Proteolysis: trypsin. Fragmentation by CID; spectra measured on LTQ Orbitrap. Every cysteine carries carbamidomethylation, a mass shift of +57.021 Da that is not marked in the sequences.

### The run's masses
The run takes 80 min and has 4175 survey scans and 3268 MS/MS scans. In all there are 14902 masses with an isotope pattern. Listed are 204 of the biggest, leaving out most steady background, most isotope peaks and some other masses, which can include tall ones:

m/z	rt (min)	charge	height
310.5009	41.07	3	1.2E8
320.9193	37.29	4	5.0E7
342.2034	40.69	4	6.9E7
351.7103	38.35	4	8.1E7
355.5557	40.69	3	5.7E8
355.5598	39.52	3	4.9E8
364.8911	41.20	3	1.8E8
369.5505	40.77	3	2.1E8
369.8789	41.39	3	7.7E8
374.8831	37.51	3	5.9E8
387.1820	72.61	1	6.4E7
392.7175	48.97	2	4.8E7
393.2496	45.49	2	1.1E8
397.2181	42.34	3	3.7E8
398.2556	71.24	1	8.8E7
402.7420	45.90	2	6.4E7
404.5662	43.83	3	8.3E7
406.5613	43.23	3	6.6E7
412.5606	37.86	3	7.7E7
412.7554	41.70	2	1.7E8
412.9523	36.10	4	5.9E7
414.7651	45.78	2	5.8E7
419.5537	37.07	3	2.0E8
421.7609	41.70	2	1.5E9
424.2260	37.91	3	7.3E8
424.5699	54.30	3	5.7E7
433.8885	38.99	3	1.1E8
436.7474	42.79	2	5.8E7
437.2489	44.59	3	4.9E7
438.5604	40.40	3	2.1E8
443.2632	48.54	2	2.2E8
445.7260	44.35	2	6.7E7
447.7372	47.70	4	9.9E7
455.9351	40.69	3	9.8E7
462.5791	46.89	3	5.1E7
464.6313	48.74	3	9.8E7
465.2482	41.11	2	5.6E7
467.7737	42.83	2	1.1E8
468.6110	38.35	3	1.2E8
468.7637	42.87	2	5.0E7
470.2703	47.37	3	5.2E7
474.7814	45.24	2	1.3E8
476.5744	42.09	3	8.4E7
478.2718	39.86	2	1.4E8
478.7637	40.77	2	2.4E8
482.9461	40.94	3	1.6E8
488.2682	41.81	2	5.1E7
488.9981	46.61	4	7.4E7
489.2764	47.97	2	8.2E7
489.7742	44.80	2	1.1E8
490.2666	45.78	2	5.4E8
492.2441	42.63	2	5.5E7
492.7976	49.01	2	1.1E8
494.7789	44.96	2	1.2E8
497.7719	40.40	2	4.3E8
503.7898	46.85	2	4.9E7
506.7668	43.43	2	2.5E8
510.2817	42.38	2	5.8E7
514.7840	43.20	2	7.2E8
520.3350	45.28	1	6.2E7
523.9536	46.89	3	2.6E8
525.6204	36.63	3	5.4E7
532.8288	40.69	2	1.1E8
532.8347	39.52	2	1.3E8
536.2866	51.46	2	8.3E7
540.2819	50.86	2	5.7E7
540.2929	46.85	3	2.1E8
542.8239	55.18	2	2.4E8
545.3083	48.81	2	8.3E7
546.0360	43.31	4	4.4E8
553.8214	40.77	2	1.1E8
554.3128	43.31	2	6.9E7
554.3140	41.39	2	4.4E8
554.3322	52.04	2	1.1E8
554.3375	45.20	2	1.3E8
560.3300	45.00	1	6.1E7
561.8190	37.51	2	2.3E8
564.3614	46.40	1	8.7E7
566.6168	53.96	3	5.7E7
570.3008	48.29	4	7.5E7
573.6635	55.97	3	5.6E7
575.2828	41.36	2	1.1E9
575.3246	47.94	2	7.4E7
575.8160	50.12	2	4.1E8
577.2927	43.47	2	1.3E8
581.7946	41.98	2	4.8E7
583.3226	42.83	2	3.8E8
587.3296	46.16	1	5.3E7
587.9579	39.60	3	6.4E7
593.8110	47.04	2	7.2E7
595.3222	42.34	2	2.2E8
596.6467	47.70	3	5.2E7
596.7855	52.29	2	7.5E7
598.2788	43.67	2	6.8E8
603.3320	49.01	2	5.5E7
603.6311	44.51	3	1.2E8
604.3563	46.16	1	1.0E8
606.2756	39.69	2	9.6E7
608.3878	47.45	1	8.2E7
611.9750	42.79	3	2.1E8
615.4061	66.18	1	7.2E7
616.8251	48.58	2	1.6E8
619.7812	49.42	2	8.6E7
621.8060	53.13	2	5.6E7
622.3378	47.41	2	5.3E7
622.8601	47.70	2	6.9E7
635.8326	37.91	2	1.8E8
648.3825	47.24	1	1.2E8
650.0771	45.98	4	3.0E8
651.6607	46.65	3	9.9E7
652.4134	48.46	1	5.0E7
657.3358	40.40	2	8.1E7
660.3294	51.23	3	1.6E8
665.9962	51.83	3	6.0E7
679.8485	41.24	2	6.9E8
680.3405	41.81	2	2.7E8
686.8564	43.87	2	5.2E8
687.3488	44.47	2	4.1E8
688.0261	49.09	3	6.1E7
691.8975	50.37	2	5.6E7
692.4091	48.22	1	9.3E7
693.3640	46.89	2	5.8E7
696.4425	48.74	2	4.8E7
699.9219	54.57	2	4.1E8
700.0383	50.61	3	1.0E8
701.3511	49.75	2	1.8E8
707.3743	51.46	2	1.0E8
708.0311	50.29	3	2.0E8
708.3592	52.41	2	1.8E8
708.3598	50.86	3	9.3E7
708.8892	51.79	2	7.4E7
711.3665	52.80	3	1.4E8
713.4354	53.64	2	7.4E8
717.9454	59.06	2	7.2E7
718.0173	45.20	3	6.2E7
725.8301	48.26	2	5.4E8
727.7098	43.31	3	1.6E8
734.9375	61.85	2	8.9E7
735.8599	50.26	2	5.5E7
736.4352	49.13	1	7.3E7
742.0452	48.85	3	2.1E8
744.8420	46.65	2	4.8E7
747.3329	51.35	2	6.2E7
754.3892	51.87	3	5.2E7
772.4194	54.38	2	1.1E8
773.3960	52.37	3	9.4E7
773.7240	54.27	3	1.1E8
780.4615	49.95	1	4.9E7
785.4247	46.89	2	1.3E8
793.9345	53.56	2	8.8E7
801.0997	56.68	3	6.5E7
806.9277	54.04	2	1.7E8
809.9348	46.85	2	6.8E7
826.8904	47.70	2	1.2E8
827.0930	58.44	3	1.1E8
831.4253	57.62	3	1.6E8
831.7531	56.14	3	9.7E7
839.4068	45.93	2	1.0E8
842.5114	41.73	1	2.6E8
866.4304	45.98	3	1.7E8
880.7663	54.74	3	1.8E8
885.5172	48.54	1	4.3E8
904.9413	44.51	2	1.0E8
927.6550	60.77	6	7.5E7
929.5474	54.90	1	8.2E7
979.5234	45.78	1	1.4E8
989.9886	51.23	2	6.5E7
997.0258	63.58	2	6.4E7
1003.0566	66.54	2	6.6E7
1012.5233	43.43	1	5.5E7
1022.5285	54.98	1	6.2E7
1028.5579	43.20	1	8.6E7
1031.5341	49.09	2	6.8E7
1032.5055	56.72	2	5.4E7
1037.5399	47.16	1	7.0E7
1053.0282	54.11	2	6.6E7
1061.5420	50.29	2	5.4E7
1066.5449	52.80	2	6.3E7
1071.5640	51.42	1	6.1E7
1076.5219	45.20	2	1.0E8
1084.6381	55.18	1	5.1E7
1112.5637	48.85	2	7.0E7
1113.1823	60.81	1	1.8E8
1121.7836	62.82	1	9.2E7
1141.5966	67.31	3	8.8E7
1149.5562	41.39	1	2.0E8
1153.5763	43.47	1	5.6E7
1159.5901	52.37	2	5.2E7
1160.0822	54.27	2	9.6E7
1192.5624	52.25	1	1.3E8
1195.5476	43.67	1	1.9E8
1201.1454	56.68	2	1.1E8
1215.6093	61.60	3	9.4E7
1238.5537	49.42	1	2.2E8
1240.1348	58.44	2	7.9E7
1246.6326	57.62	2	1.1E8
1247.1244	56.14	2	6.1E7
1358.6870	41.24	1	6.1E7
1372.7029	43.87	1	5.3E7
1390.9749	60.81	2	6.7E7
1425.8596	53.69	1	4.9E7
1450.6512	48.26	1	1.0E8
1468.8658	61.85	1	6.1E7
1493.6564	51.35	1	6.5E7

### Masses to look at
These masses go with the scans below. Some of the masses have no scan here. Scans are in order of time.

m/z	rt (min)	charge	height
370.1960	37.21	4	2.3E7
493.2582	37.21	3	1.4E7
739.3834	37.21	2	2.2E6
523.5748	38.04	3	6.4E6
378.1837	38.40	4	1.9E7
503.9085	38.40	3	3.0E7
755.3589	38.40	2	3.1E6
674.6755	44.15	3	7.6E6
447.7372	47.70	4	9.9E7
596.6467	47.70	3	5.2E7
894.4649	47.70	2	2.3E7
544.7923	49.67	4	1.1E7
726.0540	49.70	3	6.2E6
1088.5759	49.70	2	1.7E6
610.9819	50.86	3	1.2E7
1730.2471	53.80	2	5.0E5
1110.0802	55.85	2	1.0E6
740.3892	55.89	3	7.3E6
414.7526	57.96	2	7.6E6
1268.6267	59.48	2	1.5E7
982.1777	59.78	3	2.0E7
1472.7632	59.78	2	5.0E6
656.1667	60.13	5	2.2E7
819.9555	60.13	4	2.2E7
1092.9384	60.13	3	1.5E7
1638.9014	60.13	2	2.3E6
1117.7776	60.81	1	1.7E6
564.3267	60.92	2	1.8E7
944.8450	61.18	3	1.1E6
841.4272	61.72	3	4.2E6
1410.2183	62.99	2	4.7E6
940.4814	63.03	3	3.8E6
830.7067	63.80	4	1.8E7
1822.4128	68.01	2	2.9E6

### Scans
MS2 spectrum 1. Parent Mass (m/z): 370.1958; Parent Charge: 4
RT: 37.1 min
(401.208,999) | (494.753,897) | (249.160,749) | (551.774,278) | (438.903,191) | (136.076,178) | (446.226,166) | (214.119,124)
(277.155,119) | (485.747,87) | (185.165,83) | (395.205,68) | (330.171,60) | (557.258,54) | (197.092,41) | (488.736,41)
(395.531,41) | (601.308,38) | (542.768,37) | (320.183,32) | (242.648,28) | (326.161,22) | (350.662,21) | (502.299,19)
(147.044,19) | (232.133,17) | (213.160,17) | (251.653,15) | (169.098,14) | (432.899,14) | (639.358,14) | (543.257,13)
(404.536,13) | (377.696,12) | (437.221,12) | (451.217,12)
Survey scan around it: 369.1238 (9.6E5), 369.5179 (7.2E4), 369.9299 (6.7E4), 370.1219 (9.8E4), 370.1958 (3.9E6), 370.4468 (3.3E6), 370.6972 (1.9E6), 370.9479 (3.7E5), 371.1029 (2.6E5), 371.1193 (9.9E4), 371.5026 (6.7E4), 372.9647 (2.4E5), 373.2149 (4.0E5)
Putative IDs:
1. YLVNPHDHQNLK (confidence 0.99)
Ions assigned: 502.299 = y4+; 251.653 = y4++; 639.358 = y5+; 320.183 = y5++; 377.696 = y6++; 446.226 = y7++; 494.753 = y8++; 330.171 = y8+++; 551.774 = y9++; 601.308 = y10++; 401.208 = y10+++; 438.903 = y11+++; 277.155 = b2+; 488.736 = b8++; 326.161 = b8+++; 437.221 = y7-H2O++; 485.747 = y8-H2O++; 542.768 = y9-H2O++; 543.257 = y9-NH3++; 249.160 = a2+; 185.165 = int. LV-CO; 213.160 = int. LV; 214.119 = int. VN; 136.076 = Imm-Y

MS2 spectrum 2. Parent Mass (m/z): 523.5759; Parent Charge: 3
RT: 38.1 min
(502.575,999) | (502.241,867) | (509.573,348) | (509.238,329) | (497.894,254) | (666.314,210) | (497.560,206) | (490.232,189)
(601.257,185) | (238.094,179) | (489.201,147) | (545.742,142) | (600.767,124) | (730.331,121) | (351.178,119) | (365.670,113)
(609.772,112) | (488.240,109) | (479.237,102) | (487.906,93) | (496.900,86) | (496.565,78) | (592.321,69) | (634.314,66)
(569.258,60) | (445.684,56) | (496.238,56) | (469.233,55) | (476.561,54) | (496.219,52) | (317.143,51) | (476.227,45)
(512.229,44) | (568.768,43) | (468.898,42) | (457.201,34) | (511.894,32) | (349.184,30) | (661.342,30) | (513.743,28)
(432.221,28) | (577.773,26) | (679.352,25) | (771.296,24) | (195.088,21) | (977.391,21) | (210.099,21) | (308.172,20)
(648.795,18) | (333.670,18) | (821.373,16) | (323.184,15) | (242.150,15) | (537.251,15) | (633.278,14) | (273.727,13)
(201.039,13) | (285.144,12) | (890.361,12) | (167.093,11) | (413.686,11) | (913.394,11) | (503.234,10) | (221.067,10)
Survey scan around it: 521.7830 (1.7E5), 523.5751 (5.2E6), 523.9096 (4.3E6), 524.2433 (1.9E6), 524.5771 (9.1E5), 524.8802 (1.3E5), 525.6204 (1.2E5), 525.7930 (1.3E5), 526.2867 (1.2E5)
Putative IDs:
1. (+43.01)-GHLQISCPHM(+15.99)SSR (confidence 0.80)
2. another sequence or form (confidence 0.20)
Ions assigned: 349.184 = y3+; 496.219 = y4+; 633.278 = y5+; 317.143 = y5++; 730.331 = y6+; 365.670 = y6++; 890.361 = y7+; 445.684 = y7++; 977.391 = y8+; 489.201 = y8++; 545.742 = y9++; 609.772 = y10++; 666.314 = y11++; 490.232 = y12+++; 238.094 = b2+; 351.178 = b3+; 479.237 = b4+; 592.321 = b5+; 679.352 = b6+; 537.251 = b9++; 432.221 = y4-CH4SO+; 285.144 = y5-CH4SO++; 333.670 = y6-CH4SO++; 413.686 = y7-CH4SO++; 913.394 = y8-CH4SO+; 457.201 = y8-CH4SO++; 513.743 = y9-CH4SO++; 577.773 = y10-CH4SO++; 600.767 = y10-H2O++; 601.257 = y10-NH3++; 634.314 = y11-CH4SO++; 661.342 = b6-H2O+; 821.373 = b7-H2O+; 210.099 = a2+; 323.184 = a3+; 502.241 = prec-CH4SO+++; 502.575 = prec-CH4SO+++ iso1

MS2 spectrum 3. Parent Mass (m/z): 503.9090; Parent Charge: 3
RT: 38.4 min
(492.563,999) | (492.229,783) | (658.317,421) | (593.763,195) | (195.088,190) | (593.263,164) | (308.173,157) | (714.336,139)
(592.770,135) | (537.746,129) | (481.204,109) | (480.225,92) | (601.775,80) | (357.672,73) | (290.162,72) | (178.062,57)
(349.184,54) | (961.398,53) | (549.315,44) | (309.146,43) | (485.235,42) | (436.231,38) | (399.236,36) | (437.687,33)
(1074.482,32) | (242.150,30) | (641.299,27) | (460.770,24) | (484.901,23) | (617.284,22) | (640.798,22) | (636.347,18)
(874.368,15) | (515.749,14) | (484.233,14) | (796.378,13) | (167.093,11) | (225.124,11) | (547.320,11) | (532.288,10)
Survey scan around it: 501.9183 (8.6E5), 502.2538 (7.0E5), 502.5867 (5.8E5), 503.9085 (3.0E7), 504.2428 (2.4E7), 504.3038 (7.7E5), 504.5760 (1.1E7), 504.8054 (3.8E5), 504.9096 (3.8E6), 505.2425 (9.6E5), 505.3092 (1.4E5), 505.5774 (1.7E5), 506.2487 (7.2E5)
Putative IDs:
1. GHLQISCPHMSSR (confidence 0.99)
Ions assigned: 349.184 = y3+; 480.225 = y4+; 617.284 = y5+; 309.146 = y5++; 714.336 = y6+; 357.672 = y6++; 874.368 = y7+; 437.687 = y7++; 961.398 = y8+; 481.204 = y8++; 1074.482 = y9+; 537.746 = y9++; 601.775 = y10++; 658.317 = y11++; 484.901 = y12+++; 195.088 = b2+; 308.173 = b3+; 436.231 = b4+; 549.315 = b5+; 636.347 = b6+; 796.378 = b7+; 515.749 = b9++; 592.770 = y10-H2O++; 593.263 = y10-NH3++; 290.162 = b3-H2O+; 532.288 = b5-NH3+; 167.093 = a2+; 242.150 = int. LQ; 593.763 = y10-NH3++ iso1

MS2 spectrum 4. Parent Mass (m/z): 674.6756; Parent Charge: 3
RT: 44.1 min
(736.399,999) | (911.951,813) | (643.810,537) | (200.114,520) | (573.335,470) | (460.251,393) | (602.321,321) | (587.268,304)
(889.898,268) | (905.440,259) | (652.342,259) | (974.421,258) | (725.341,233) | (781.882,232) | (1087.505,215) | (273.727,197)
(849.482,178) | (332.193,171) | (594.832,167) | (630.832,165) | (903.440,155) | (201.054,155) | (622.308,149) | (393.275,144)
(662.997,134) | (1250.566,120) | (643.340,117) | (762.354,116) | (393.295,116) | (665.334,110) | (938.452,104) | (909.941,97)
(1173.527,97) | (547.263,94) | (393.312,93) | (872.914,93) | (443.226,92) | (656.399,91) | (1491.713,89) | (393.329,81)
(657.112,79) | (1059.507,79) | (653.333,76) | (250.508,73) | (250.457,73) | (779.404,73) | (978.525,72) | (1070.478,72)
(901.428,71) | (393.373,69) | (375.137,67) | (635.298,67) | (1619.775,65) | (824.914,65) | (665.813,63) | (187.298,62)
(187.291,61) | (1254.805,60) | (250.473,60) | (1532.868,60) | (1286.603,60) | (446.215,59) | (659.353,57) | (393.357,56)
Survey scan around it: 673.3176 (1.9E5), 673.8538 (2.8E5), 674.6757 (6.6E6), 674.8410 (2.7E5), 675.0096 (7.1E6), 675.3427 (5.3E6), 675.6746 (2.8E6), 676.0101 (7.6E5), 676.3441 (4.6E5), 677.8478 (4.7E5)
Putative IDs:
1. (+43.01)-RPSYTNGPQEIYIQQGK (confidence 0.35)
2. another sequence or form (confidence 0.65)
Ions assigned: 332.193 = y3+; 460.251 = y4+; 573.335 = y5+; 736.399 = y6+; 849.482 = y7+; 978.525 = y8+; 602.321 = y10++; 630.832 = y11++; 911.951 = y16++; 200.114 = b1+; 547.263 = b4+; 762.354 = b6+; 1173.527 = b10+; 587.268 = b10++; 1286.603 = b11+; 643.810 = b11++; 725.341 = b12++; 781.882 = b13++; 909.941 = b15++; 938.452 = b16++; 443.226 = y4-NH3+; 903.440 = y16-NH3++; 635.298 = b11-NH3++; 901.428 = b15-NH3++

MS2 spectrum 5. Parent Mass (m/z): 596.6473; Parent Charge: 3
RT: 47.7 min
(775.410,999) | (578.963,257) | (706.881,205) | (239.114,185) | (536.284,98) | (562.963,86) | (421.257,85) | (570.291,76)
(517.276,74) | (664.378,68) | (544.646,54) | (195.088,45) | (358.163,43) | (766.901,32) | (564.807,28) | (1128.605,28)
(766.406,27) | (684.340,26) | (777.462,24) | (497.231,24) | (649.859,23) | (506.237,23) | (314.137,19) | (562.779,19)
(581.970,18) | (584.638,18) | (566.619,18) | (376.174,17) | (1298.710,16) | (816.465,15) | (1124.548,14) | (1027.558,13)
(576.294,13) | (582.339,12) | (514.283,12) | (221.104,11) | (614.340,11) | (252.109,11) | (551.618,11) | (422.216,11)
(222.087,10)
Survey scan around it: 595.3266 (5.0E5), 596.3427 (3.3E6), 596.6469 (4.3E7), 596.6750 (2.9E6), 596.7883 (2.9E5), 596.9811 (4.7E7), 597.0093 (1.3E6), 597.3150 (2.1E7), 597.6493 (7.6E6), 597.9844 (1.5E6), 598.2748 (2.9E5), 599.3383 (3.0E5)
Putative IDs:
1. THHNAVTSYLKDVFR (confidence 0.99)
Ions assigned: 421.257 = y3+; 536.284 = y4+; 664.378 = y5+; 777.462 = y6+; 1027.558 = y8+; 514.283 = y8++; 1128.605 = y9+; 564.807 = y9++; 614.340 = y10++; 1298.710 = y11+; 649.859 = y11++; 706.881 = y12++; 775.410 = y13++; 517.276 = y13+++; 562.963 = y14+++; 239.114 = b2+; 376.174 = b3+; 506.237 = b9++; 1124.548 = b10+; 562.779 = b10++; 684.340 = b12++; 766.406 = y13-H2O++; 766.901 = y13-NH3++; 221.104 = b2-H2O+; 358.163 = b3-H2O+; 497.231 = b9-H2O++; 252.109 = int. HN; 422.216 = int. HNAV

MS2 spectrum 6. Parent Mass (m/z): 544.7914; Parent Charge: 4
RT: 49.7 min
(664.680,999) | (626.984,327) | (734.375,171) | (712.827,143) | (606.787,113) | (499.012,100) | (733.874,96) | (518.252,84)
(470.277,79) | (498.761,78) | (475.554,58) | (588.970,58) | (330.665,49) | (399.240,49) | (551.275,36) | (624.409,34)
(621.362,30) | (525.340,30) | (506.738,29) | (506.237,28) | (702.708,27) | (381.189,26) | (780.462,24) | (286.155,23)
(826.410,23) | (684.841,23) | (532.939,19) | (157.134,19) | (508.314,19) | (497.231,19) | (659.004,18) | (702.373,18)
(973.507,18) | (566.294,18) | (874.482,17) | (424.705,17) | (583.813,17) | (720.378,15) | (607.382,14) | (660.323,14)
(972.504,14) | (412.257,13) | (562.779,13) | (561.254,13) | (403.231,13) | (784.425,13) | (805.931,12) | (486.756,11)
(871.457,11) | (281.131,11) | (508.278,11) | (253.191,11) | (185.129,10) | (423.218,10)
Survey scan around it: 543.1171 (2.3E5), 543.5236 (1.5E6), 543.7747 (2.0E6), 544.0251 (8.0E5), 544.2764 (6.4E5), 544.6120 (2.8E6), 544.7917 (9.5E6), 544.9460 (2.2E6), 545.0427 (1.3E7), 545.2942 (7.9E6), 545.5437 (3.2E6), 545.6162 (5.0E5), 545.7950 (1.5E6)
Putative IDs:
1. ALINLVKPDDRDPYYLDR (confidence 0.99)
Ions assigned: 403.231 = y3+; 566.294 = y4+; 826.410 = y6+; 606.787 = y9++; 712.827 = y11++; 475.554 = y11+++; 518.252 = y12+++; 551.275 = y13+++; 588.970 = y14+++; 626.984 = y15+++; 664.680 = y16+++; 498.761 = y16++++; 702.373 = y17+++; 185.129 = b2+; 412.257 = b4+; 525.340 = b5+; 624.409 = b6+; 805.931 = b14++; 508.314 = b5-NH3+; 607.382 = b6-NH3+; 157.134 = a2+; 499.012 = y16++++ iso1; 702.708 = y17+++ iso1

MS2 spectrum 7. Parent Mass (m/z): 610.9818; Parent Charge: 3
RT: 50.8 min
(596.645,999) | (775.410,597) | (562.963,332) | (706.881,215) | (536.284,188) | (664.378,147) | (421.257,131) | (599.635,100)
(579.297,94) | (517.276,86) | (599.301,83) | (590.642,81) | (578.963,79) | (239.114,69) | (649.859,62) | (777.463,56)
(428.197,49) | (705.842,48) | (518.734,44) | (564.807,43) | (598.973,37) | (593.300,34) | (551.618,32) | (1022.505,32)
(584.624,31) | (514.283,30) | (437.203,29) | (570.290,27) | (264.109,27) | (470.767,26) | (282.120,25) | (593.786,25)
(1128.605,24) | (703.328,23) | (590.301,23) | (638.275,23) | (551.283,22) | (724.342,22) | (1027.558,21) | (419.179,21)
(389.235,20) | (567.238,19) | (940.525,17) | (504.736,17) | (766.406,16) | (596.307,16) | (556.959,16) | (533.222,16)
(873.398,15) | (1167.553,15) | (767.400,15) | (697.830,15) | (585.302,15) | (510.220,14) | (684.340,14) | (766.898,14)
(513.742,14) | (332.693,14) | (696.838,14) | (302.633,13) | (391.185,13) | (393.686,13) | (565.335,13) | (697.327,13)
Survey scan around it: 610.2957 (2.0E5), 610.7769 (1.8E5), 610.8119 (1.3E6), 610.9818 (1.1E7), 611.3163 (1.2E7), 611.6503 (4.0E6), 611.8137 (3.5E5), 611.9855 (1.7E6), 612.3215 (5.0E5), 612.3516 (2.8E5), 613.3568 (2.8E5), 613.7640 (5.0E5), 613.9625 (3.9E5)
Relative to scan 5, the neutral mass is about 43.00 Da heavier. The peaks in common include scan 5's y8++, y9+, y9++, y11++, y12++, y13++, y13+++ and y14+++. Shifted by that mass, divided by the ion's charge: scan 5's b2+ to 282.120, b3+ to 419.179, b10+ to 1167.553, b12++ to 705.842.
Putative IDs:
1. (+43.01)-THHNAVTSYLKDVFR (confidence 0.75)
2. another sequence or form (confidence 0.25)
Ions assigned: 421.257 = y3+; 536.284 = y4+; 664.378 = y5+; 332.693 = y5++; 777.463 = y6+; 389.235 = y6++; 940.525 = y7+; 470.767 = y7++; 1027.558 = y8+; 514.283 = y8++; 1128.605 = y9+; 564.807 = y9++; 649.859 = y11++; 706.881 = y12++; 775.410 = y13++; 517.276 = y13+++; 562.963 = y14+++; 282.120 = b2+; 419.179 = b3+; 533.222 = b4+; 302.633 = b5++; 703.328 = b6+; 1167.553 = b10+; 705.842 = b12++; 766.406 = y13-H2O++; 766.898 = y13-NH3++; 264.109 = b2-H2O+; 393.686 = b7-H2O++; 873.398 = b8-H2O+; 437.203 = b8-H2O++; 518.734 = b9-H2O++; 696.838 = b12-H2O++; 697.327 = b12-NH3++; 391.185 = a3+; 697.830 = b12-NH3++ iso1; 767.400 = y13-NH3++ iso1

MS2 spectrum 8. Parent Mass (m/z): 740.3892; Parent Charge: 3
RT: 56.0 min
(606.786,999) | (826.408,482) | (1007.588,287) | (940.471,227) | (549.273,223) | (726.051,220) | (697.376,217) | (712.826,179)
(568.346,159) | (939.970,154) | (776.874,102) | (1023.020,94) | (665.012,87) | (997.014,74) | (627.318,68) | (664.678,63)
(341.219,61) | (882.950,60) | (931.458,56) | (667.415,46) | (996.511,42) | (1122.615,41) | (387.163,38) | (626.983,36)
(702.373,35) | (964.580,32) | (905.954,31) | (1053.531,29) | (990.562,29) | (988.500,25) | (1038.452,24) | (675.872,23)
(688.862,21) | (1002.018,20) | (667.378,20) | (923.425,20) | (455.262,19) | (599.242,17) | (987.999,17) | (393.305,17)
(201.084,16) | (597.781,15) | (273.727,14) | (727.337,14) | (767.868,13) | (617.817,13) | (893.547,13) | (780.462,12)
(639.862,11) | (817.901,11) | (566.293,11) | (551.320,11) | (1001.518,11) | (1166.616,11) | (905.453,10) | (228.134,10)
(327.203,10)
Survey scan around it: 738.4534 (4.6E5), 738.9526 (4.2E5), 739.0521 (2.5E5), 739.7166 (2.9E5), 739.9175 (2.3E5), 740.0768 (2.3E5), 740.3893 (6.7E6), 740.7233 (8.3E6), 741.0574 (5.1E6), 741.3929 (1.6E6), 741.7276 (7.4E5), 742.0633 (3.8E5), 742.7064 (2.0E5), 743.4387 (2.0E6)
Relative to scan 6, the neutral mass is about 43.01 Da heavier. Recurring here: that scan's y4+, y6+, y9++, y11++, y15+++, y16+++ and y17+++. Shifted by that mass: that scan's b2+ to 228.134, b4+ to 455.262, b5+ to 568.346, b6+ to 667.415.
Putative IDs:
1. (+43.01)-ALINLVKPDDRDPYYLDR (confidence 0.85)
2. another sequence or form (confidence 0.15)
Ions assigned: 566.293 = y4+; 826.408 = y6+; 549.273 = y8++; 606.786 = y9++; 712.826 = y11++; 776.874 = y12++; 882.950 = y14++; 939.970 = y15++; 626.983 = y15+++; 996.511 = y16++; 664.678 = y16+++; 702.373 = y17+++; 228.134 = b2+; 341.219 = b3+; 455.262 = b4+; 568.346 = b5+; 667.415 = b6+; 1007.588 = b9+; 1122.615 = b10+; 639.862 = b11++; 697.376 = b12++; 1023.020 = b17++; 923.425 = y7-H2O+; 597.781 = y9-H2O++; 767.868 = y12-H2O++; 817.901 = y13-NH3++; 931.458 = y15-NH3++; 987.999 = y16-NH3++; 551.320 = b5-NH3+; 990.562 = b9-NH3+; 688.862 = b12-NH3++; 327.203 = int. NLV; 387.163 = int. DDR; 599.242 = int. PDDRD; 627.318 = y15+++ iso1; 665.012 = y16+++ iso1; 940.471 = y15++ iso1; 988.500 = y16-NH3++ iso1; 997.014 = y16++ iso1

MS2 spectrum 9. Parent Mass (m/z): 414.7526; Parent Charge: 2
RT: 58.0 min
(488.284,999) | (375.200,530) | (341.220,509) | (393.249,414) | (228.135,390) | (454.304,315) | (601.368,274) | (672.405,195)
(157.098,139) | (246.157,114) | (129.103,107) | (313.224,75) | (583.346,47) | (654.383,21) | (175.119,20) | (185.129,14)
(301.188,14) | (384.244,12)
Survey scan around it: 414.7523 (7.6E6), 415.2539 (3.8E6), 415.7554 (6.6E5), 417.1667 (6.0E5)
Putative IDs:
1. VGALELAR (confidence 0.75)
2. VGALLEAR (confidence 0.25)
The peaks leave doubt about the order of one residue pair.
Ions assigned for the leading candidate: 175.119 = y1+; 246.157 = y2+; 488.284 = y4+; 601.368 = y5+; 301.188 = y5++; 672.405 = y6+; 157.098 = b2+; 228.135 = b3+; 341.220 = b4+; 583.346 = b6+; 654.383 = b7+; 129.103 = a2+; 313.224 = a4+; 185.129 = int. AL

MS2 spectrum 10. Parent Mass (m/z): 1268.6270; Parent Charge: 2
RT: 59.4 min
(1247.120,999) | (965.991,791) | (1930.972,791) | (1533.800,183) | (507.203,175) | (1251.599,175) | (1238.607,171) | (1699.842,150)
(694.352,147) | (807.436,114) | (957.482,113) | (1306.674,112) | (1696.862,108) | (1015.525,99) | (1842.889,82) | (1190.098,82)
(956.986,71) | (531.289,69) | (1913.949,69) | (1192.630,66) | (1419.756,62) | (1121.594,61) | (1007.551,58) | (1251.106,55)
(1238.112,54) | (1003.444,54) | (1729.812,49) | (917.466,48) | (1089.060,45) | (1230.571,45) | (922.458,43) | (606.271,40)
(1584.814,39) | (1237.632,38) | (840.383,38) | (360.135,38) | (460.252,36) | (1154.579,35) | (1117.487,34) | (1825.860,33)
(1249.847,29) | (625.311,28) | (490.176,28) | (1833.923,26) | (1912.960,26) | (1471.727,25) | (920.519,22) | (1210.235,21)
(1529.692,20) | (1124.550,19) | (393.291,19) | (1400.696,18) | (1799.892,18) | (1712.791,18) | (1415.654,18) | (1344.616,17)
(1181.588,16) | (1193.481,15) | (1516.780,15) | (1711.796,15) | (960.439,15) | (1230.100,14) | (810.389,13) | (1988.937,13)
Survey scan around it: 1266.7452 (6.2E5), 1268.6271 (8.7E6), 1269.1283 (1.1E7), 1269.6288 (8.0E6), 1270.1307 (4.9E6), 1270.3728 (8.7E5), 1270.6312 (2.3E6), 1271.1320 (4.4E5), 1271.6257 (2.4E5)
Putative IDs:
1. (+43.01)-DSDAGDAGKALEELRASLYNEIR (confidence 0.25)
2. another sequence or form (confidence 0.75)
Ions assigned: 531.289 = y4+; 694.352 = y5+; 807.436 = y6+; 1121.594 = y9+; 1729.812 = b17+; 1842.889 = b18+; 1015.525 = y18-H2O++; 1711.796 = b17-H2O+; 1712.791 = b17-NH3+; 1825.860 = b18-NH3+; 1988.937 = b19-NH3+

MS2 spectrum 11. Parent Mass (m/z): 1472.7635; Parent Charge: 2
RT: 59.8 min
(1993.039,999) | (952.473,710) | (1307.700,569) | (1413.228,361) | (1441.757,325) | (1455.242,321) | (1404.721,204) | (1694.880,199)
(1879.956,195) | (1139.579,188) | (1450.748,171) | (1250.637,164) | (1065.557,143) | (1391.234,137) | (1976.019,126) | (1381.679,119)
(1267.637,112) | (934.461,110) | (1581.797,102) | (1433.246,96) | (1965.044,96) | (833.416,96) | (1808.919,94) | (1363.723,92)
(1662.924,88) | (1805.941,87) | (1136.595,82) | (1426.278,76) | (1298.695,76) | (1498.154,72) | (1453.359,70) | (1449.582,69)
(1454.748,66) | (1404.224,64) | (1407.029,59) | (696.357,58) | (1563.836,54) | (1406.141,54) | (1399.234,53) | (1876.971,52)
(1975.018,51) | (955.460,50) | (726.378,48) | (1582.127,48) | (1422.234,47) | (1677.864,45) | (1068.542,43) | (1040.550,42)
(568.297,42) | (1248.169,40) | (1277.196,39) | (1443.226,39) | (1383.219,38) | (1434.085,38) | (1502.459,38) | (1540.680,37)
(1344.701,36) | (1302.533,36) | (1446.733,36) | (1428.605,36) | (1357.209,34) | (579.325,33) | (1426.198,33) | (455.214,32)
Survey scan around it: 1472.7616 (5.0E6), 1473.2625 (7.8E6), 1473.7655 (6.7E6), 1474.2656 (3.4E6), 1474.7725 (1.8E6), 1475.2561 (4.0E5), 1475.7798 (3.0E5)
Putative IDs:
1. TNDRPSIGNLAGANSLLNALPEEVIQHT (confidence 0.99)
Ions assigned: 726.378 = y6+; 952.473 = y8+; 1065.557 = y9+; 1136.595 = y10+; 1250.637 = y11+; 1363.723 = y12+; 1563.836 = y14+; 1677.864 = y15+; 1805.941 = y17+; 1876.971 = y18+; 1307.700 = y25++; 1422.234 = y27++; 955.460 = b9+; 1068.542 = b10+; 1139.579 = b11+; 1267.637 = b13+; 1381.679 = b14+; 1581.797 = b16+; 1694.880 = b17+; 1808.919 = b18+; 1879.956 = b19+; 1993.039 = b20+; 1344.701 = b26++; 1413.228 = b27++; 579.325 = y5-H2O+; 934.461 = y8-H2O+; 1298.695 = y25-H2O++; 1975.018 = b20-H2O+; 1976.019 = b20-NH3+; 1404.224 = b27-H2O++; 1404.721 = b27-NH3++; 1040.550 = a10+; 1965.044 = a20+; 455.214 = int. PEEV; 568.297 = int. PEEVI; 696.357 = int. PEEVIQ

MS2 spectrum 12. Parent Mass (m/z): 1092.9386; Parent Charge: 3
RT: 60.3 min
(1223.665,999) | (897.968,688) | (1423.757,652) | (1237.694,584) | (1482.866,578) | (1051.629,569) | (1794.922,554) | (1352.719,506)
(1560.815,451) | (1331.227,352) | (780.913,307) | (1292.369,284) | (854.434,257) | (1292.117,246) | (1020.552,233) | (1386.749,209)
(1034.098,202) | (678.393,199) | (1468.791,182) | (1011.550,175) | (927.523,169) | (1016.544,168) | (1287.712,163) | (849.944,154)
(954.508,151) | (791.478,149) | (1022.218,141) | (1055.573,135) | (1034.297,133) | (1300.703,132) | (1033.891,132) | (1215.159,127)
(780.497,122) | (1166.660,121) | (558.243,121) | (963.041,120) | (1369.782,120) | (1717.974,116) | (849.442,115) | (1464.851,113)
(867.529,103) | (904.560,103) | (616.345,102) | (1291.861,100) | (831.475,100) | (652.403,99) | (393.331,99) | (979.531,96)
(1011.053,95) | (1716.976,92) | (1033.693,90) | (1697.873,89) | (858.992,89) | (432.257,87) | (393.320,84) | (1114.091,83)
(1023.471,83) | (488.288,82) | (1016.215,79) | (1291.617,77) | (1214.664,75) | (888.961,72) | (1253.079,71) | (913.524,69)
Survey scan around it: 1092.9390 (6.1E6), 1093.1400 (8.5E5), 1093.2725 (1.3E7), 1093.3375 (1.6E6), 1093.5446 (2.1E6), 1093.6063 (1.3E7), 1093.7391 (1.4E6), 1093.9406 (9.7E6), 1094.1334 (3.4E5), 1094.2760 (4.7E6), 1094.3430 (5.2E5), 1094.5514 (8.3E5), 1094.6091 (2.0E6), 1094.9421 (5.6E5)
Putative IDs:
1. IVQFQSKPNTILLPHHADADFLLFVLSGR (confidence 0.99)
Ions assigned: 432.257 = y4+; 678.393 = y6+; 791.478 = y7+; 904.560 = y8+; 1051.629 = y9+; 1166.660 = y10+; 1237.694 = y11+; 1352.719 = y12+; 1423.757 = y13+; 1560.815 = y14+; 780.913 = y14++; 1697.873 = y15+; 849.442 = y15++; 1794.922 = y16+; 897.968 = y16++; 954.508 = y17++; 1011.053 = y18++; 1223.665 = y22++; 1287.712 = y23++; 1331.227 = y24++; 1468.791 = y26++; 979.531 = y26+++; 1022.218 = y27+++; 488.288 = b4+; 616.345 = b5+; 831.475 = b7+; 1369.782 = b12+; 1482.866 = b13+; 1716.976 = b15+; 858.992 = b15++; 927.523 = b16++; 963.041 = b17++; 1020.552 = b18++; 888.961 = y16-H2O++; 1214.664 = y22-H2O++; 1215.159 = y22-NH3++; 1386.749 = y25-NH3++; 1464.851 = b13-H2O+; 1011.550 = b18-H2O++; 558.243 = int. PHHAD; 652.403 = int. PNTILL; 849.944 = y15++ iso1; 1717.974 = b15+ iso1

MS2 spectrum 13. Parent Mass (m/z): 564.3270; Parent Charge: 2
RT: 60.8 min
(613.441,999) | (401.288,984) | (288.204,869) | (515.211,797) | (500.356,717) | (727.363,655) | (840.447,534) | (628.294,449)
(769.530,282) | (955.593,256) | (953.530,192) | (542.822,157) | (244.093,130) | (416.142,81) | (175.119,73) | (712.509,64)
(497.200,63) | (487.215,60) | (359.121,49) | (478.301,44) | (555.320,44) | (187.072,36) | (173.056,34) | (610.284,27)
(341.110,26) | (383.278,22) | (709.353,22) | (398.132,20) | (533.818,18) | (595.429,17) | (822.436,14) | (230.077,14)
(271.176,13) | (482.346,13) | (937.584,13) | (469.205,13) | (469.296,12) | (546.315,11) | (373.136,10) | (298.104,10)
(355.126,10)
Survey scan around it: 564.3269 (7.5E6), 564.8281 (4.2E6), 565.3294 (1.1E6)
Putative IDs:
1. (+43.01)-DQVELVILR (confidence 0.75)
2. another sequence or form (confidence 0.25)
Ions assigned: 175.119 = y1+; 288.204 = y2+; 401.288 = y3+; 500.356 = y4+; 613.441 = y5+; 515.211 = b4+; 628.294 = b5+; 727.363 = b6+; 840.447 = b7+; 953.530 = b8+; 271.176 = y2-NH3+; 383.278 = y3-H2O+; 482.346 = y4-H2O+; 497.200 = b4-H2O+; 610.284 = b5-H2O+; 709.353 = b6-H2O+; 822.436 = b7-H2O+; 487.215 = a4+; 555.320 = prec-H2O++

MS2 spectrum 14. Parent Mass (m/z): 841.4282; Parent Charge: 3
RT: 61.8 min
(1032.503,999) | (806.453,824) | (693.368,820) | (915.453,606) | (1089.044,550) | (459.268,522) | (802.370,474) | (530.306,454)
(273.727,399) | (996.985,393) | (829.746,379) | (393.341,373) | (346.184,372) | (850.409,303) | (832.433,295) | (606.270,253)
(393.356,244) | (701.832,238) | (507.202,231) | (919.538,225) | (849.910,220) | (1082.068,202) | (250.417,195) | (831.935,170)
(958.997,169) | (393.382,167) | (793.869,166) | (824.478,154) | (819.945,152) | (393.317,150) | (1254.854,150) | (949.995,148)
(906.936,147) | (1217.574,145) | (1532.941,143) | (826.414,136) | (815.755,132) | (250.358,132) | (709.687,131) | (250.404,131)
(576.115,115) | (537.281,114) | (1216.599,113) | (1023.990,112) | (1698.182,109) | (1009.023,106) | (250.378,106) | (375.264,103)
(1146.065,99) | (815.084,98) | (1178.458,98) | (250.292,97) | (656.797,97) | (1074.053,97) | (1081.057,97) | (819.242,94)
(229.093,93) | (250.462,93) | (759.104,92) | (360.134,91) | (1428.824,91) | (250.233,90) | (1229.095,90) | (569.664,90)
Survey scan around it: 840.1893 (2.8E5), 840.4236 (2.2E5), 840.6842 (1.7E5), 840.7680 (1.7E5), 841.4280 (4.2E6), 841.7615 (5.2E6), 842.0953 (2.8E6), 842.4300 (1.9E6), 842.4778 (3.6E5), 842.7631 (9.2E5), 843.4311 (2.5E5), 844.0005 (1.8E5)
Putative IDs:
1. (+43.01)-NAMFVPHYTLNANSIIYALNGR (confidence 0.70)
2. another sequence or form (confidence 0.30)
Ions assigned: 346.184 = y3+; 459.268 = y4+; 530.306 = y5+; 693.368 = y6+; 806.453 = y7+; 919.538 = y8+; 958.997 = y17++; 1082.068 = y19++; 229.093 = b2+; 360.134 = b3+; 507.202 = b4+; 606.270 = b5+; 1217.574 = b10+; 701.832 = b12++; 802.370 = b14++; 915.453 = b16++; 996.985 = b17++; 1032.503 = b18++; 1089.044 = b19++; 1146.065 = b20++; 949.995 = y17-H2O++; 849.910 = b15-H2O++; 906.936 = b16-NH3++; 1023.990 = b18-NH3++; 850.409 = b15-H2O++ iso1

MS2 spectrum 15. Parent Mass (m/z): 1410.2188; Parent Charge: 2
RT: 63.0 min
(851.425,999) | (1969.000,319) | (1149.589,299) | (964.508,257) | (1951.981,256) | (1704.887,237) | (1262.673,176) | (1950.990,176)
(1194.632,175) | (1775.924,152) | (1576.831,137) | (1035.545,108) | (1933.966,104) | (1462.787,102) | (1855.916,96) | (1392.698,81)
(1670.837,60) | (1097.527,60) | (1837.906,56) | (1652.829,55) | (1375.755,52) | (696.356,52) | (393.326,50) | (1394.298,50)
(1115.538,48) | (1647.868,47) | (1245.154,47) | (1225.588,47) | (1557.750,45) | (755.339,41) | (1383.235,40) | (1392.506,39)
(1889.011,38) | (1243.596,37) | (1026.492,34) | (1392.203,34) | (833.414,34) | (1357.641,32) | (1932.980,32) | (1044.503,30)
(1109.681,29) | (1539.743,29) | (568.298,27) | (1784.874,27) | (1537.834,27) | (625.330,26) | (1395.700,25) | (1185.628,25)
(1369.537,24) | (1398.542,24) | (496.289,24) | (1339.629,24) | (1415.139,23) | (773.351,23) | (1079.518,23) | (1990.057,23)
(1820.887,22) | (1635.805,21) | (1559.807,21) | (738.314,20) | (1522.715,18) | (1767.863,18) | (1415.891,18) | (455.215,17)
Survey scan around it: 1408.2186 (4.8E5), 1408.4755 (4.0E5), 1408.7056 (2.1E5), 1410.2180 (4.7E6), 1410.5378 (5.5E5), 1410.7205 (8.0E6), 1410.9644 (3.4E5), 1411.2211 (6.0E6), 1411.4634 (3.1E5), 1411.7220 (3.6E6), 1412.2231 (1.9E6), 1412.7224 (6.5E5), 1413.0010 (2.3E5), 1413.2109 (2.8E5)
Putative IDs:
1. TNDTPMIGTLAGANSLLNALPEEVIQH (confidence 0.99)
Ions assigned: 496.289 = y4+; 625.330 = y5+; 851.425 = y7+; 964.508 = y8+; 1035.545 = y9+; 1149.589 = y10+; 1262.673 = y11+; 1375.755 = y12+; 1462.787 = y13+; 1576.831 = y14+; 1647.868 = y15+; 1704.887 = y16+; 1775.924 = y17+; 1889.011 = y18+; 1990.057 = y19+; 1194.632 = y23++; 1245.154 = y24++; 773.351 = b7+; 1044.503 = b10+; 1115.538 = b11+; 1243.596 = b13+; 1357.641 = b14+; 1557.750 = b16+; 1670.837 = b17+; 1784.874 = b18+; 1855.916 = b19+; 1969.000 = b20+; 833.414 = y7-H2O+; 1559.807 = y14-NH3+; 1185.628 = y23-H2O++; 755.339 = b7-H2O+; 1026.492 = b10-H2O+; 1097.527 = b11-H2O+; 1225.588 = b13-H2O+; 1339.629 = b14-H2O+; 1539.743 = b16-H2O+; 1652.829 = b17-H2O+; 1767.863 = b18-NH3+; 1837.906 = b19-H2O+; 1950.990 = b20-H2O+; 1951.981 = b20-NH3+; 455.215 = int. PEEV; 568.298 = int. PEEVI; 696.356 = int. PEEVIQ

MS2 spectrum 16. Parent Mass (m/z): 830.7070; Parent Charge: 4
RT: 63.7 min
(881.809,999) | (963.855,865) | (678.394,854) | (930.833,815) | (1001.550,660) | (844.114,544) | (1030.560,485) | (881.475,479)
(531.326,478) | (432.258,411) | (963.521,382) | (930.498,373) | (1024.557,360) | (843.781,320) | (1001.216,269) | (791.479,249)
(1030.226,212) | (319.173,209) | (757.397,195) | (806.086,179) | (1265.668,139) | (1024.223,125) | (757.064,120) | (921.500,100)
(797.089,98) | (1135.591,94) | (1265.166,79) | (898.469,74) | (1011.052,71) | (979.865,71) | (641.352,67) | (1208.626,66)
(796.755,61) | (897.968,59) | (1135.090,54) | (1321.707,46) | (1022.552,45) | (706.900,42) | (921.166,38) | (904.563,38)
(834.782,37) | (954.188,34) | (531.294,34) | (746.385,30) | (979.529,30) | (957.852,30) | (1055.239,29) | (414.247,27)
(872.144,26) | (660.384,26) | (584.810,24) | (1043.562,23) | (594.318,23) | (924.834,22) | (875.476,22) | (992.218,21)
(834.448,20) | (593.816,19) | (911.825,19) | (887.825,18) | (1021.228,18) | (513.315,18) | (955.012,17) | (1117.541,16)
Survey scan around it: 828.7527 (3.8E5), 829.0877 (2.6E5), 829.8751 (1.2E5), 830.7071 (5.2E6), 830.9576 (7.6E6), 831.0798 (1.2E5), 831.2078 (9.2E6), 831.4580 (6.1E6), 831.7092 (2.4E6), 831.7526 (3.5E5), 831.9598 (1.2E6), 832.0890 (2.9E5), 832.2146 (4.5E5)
Relative to scan 12, this peptide measures about 43.00 Da heavier. Shared peaks include that scan's y4+, y6+, y7+, y8+, y16++, y18++ and y26+++. Moved by the same mass: scan 12's b4+ to 531.294.
Putative IDs:
1. (+43.01)-IVQFQSKPNTILLPHHADADFLLFVLSGR (confidence 0.70)
2. another sequence or form (confidence 0.30)
Ions assigned: 319.173 = y3+; 432.258 = y4+; 531.326 = y5+; 678.394 = y6+; 791.479 = y7+; 904.563 = y8+; 897.968 = y16++; 1011.052 = y18++; 887.825 = y24+++; 979.529 = y26+++; 1055.239 = y28+++; 531.294 = b4+; 746.385 = b6+; 593.816 = b10++; 706.900 = b12++; 1135.090 = b20++; 757.064 = b20+++; 1208.626 = b21++; 806.086 = b21+++; 1265.166 = b22++; 843.781 = b22+++; 1321.707 = b23++; 881.475 = b23+++; 930.498 = b24+++; 963.521 = b25+++; 1001.216 = b26+++; 1030.226 = b27+++; 414.247 = y4-H2O+; 513.315 = y5-H2O+; 660.384 = y6-H2O+; 584.810 = b10-H2O++; 594.318 = b10++ iso1; 757.397 = b20+++ iso1; 844.114 = b22+++ iso1; 881.809 = b23+++ iso1; 898.469 = y16++ iso1; 930.833 = b24+++ iso1; 963.855 = b25+++ iso1; 979.865 = y26+++ iso1; 1001.550 = b26+++ iso1; 1030.560 = b27+++ iso1; 1135.591 = b20++ iso1; 1265.668 = b22++ iso1

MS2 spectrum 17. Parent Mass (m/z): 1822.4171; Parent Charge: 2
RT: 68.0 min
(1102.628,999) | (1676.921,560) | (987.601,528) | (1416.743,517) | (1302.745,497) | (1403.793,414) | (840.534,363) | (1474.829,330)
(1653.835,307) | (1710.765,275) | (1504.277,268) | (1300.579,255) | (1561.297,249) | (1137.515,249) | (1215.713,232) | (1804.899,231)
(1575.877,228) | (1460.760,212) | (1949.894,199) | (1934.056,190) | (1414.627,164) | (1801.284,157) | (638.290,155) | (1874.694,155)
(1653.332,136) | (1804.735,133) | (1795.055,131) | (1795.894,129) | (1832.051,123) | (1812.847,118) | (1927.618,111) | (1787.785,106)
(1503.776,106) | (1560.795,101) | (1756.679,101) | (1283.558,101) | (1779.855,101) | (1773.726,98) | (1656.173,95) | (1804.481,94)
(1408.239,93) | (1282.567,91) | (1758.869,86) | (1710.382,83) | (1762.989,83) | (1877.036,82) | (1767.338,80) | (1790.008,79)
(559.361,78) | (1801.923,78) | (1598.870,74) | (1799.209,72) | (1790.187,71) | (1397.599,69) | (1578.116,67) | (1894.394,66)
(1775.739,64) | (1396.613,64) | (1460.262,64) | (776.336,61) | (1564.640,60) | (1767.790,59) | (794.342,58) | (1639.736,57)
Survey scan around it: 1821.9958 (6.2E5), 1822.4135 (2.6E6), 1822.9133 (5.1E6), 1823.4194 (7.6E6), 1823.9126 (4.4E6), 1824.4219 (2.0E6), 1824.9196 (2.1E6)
Putative IDs:
1. (-17.03)-QNIGQNSSPDIYNPQAGSITTATSLDFPALWLLK (confidence 0.99)
Ions assigned: 559.361 = y4+; 840.534 = y7+; 987.601 = y8+; 1102.628 = y9+; 1215.713 = y10+; 1302.745 = y11+; 1403.793 = y12+; 1474.829 = y13+; 1575.877 = y14+; 1676.921 = y15+; 1790.008 = y16+; 1877.036 = y17+; 1934.056 = y18+; 1416.743 = y26++; 1460.262 = y27++; 1503.776 = y28++; 1560.795 = y29++; 1653.332 = y31++; 638.290 = b6+; 1137.515 = b11+; 1300.579 = b12+; 1414.627 = b13+; 1639.736 = b15+; 1710.765 = b16+; 1767.790 = b17+; 1408.239 = y26-NH3++; 794.342 = b8-H2O+; 1282.567 = b12-H2O+; 1283.558 = b12-NH3+; 1396.613 = b13-H2O+; 1397.599 = b13-NH3+; 1949.894 = b19-H2O+; 1460.760 = y27++ iso1; 1504.277 = y28++ iso1; 1561.297 = y29++ iso1; 1653.835 = y31++ iso1

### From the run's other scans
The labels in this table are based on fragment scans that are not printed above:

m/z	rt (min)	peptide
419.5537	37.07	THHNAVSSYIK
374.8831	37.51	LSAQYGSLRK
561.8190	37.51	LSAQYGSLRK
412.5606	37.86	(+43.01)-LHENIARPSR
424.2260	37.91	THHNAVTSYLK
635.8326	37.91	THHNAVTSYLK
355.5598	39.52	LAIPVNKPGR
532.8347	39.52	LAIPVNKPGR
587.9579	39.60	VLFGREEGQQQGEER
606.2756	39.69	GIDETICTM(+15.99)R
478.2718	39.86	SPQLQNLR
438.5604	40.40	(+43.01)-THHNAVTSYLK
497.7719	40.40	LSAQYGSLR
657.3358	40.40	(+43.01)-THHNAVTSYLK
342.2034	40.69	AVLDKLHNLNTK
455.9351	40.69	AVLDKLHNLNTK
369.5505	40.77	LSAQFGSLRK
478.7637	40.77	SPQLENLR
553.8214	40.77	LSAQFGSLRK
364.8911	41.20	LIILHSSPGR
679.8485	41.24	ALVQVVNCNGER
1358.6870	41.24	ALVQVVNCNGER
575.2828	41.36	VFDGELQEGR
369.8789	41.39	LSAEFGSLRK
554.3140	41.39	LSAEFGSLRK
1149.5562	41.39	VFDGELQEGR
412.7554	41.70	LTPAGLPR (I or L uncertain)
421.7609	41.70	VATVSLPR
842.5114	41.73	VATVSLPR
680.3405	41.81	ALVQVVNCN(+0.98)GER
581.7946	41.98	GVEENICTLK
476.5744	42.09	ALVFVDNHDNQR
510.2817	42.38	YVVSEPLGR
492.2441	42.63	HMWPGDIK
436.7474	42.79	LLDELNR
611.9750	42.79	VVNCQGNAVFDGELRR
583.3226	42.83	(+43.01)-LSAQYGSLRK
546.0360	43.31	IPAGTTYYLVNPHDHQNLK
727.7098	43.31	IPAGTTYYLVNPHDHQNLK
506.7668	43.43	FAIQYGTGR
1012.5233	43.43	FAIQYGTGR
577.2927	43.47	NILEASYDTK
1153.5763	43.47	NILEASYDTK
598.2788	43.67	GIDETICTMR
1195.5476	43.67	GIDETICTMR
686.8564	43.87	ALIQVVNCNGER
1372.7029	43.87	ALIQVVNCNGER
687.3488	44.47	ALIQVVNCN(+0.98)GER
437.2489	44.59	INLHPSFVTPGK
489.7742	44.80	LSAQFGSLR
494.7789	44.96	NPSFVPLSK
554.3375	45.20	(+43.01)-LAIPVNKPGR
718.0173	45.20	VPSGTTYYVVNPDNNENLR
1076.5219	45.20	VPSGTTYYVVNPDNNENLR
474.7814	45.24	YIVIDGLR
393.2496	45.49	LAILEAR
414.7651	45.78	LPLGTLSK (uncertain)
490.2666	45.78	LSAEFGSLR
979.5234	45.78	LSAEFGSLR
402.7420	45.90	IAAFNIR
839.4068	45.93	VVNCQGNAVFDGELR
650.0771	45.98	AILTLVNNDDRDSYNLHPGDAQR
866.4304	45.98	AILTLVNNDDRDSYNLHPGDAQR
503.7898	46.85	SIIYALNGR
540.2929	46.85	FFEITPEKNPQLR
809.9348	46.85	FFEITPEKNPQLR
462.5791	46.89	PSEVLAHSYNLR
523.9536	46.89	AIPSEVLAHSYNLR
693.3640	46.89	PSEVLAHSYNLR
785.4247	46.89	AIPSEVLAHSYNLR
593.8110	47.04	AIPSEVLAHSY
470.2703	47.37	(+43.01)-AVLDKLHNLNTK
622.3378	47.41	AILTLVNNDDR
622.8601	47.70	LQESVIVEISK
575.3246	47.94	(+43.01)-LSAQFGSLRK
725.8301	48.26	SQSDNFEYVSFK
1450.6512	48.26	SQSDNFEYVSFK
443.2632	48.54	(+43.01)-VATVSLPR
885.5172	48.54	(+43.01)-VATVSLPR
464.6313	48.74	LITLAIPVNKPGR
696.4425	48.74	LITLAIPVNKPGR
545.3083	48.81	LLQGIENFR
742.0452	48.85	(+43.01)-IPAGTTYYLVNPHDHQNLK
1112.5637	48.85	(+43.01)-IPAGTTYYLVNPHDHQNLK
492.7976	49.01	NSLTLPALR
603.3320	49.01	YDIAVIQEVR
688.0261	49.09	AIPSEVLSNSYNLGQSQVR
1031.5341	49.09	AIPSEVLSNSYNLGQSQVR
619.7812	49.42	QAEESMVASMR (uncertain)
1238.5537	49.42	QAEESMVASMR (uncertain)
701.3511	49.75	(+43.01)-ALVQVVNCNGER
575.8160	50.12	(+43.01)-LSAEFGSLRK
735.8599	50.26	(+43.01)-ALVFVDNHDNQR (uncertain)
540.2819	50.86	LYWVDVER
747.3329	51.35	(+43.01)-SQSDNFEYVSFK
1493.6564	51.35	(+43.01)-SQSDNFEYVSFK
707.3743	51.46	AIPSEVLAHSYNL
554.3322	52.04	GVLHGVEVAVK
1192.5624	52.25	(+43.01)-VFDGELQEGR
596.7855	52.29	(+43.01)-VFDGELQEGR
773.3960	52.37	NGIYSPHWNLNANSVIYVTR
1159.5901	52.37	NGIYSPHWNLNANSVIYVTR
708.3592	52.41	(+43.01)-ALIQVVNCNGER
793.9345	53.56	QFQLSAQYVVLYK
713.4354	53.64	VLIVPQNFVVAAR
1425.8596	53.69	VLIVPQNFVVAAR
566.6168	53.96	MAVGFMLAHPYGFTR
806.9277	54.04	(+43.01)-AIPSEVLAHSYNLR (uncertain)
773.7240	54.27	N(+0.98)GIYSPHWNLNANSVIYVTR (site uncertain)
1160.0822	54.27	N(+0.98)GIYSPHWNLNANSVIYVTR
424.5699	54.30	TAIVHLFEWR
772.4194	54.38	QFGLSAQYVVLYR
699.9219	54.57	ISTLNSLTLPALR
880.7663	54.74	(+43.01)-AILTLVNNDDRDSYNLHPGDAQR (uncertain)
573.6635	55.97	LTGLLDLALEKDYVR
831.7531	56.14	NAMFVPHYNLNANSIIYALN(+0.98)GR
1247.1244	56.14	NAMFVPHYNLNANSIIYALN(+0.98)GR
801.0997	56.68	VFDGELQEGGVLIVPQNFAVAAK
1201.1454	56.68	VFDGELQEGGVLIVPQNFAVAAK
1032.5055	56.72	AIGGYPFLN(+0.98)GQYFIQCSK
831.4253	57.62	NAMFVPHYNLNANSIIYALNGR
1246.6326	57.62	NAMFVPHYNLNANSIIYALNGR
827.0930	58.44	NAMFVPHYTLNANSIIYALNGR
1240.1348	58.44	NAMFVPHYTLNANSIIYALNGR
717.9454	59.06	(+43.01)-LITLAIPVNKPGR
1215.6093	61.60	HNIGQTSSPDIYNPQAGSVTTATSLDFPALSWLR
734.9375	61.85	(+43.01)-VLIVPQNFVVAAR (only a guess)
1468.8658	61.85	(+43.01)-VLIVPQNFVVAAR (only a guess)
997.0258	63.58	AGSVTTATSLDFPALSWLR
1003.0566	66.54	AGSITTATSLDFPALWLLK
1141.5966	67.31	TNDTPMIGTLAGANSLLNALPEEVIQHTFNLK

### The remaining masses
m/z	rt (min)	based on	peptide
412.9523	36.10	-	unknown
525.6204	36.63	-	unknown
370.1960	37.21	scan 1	YLVNPHDHQNLK
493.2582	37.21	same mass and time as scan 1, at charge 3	YLVNPHDHQNLK
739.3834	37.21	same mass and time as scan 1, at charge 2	YLVNPHDHQNLK
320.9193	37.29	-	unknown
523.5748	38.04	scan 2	(+43.01)-GHLQISCPHM(+15.99)SSR (uncertain)
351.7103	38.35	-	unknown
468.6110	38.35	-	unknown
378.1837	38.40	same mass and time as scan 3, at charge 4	GHLQISCPHMSSR
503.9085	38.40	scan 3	GHLQISCPHMSSR
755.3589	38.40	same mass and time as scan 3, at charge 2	GHLQISCPHMSSR
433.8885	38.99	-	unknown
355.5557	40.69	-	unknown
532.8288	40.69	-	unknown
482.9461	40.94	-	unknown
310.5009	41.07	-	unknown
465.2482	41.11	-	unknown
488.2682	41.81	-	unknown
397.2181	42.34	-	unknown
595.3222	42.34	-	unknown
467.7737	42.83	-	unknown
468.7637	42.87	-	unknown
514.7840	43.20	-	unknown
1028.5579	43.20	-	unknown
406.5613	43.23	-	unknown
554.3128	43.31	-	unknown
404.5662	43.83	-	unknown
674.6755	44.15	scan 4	(+43.01)-RPSYTNGPQEIYIQQGK (only a guess)
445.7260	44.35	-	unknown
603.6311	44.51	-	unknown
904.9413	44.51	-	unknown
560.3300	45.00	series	probably an ethoxylated polymer, in a series with steps of C2H4O
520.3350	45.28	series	probably an ethoxylated polymer, in a series with steps of C2H4O
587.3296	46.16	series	probably an ethoxylated polymer, in a series with steps of C2H4O
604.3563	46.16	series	probably an ethoxylated polymer, in a series with steps of C2H4O
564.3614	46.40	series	probably an ethoxylated polymer, in a series with steps of C2H4O
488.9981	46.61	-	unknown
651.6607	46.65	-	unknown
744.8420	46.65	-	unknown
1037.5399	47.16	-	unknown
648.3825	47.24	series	probably an ethoxylated polymer, in a series with steps of C2H4O
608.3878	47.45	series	probably an ethoxylated polymer, in a series with steps of C2H4O
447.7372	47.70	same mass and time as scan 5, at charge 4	THHNAVTSYLKDVFR
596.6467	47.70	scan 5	THHNAVTSYLKDVFR
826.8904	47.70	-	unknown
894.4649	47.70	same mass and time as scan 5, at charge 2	THHNAVTSYLKDVFR
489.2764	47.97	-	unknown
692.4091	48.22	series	probably an ethoxylated polymer, in a series with steps of C2H4O
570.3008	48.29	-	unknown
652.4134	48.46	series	probably an ethoxylated polymer, in a series with steps of C2H4O
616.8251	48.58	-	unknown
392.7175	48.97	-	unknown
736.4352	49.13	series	probably an ethoxylated polymer, in a series with steps of C2H4O
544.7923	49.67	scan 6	ALINLVKPDDRDPYYLDR
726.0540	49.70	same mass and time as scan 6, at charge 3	ALINLVKPDDRDPYYLDR
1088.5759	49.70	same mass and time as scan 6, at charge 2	ALINLVKPDDRDPYYLDR
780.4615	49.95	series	probably an ethoxylated polymer, in a series with steps of C2H4O
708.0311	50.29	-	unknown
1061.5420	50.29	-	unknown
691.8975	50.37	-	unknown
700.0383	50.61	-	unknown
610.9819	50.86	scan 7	(+43.01)-THHNAVTSYLKDVFR (uncertain)
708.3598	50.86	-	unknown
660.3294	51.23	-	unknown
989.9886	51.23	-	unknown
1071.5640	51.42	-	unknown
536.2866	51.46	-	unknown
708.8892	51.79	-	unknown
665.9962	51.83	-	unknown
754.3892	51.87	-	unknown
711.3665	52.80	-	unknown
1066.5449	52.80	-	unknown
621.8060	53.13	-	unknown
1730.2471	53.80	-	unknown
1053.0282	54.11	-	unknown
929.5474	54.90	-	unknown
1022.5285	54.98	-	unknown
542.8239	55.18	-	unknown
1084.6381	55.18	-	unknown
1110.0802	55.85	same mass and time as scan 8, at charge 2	(+43.01)-ALINLVKPDDRDPYYLDR
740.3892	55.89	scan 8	(+43.01)-ALINLVKPDDRDPYYLDR
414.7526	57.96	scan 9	VGALELAR (uncertain)
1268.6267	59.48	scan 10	(+43.01)-DSDAGDAGKALEELRASLYNEIR (only a guess)
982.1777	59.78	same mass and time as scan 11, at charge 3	TNDRPSIGNLAGANSLLNALPEEVIQHT
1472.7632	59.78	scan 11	TNDRPSIGNLAGANSLLNALPEEVIQHT
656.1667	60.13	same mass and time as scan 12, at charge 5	IVQFQSKPNTILLPHHADADFLLFVLSGR
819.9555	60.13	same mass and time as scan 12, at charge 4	IVQFQSKPNTILLPHHADADFLLFVLSGR
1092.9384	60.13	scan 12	IVQFQSKPNTILLPHHADADFLLFVLSGR
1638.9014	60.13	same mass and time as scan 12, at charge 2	IVQFQSKPNTILLPHHADADFLLFVLSGR
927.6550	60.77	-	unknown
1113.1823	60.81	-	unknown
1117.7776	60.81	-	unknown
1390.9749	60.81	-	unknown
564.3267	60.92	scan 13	(+43.01)-DQVELVILR (uncertain)
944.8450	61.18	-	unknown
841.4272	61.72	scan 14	(+43.01)-NAMFVPHYTLNANSIIYALNGR (uncertain)
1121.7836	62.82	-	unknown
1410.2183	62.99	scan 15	TNDTPMIGTLAGANSLLNALPEEVIQH
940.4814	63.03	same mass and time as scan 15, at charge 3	TNDTPMIGTLAGANSLLNALPEEVIQH
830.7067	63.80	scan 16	(+43.01)-IVQFQSKPNTILLPHHADADFLLFVLSGR (uncertain)
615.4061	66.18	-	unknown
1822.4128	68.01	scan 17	(-17.03)-QNIGQNSSPDIYNPQAGSITTATSLDFPALWLLK
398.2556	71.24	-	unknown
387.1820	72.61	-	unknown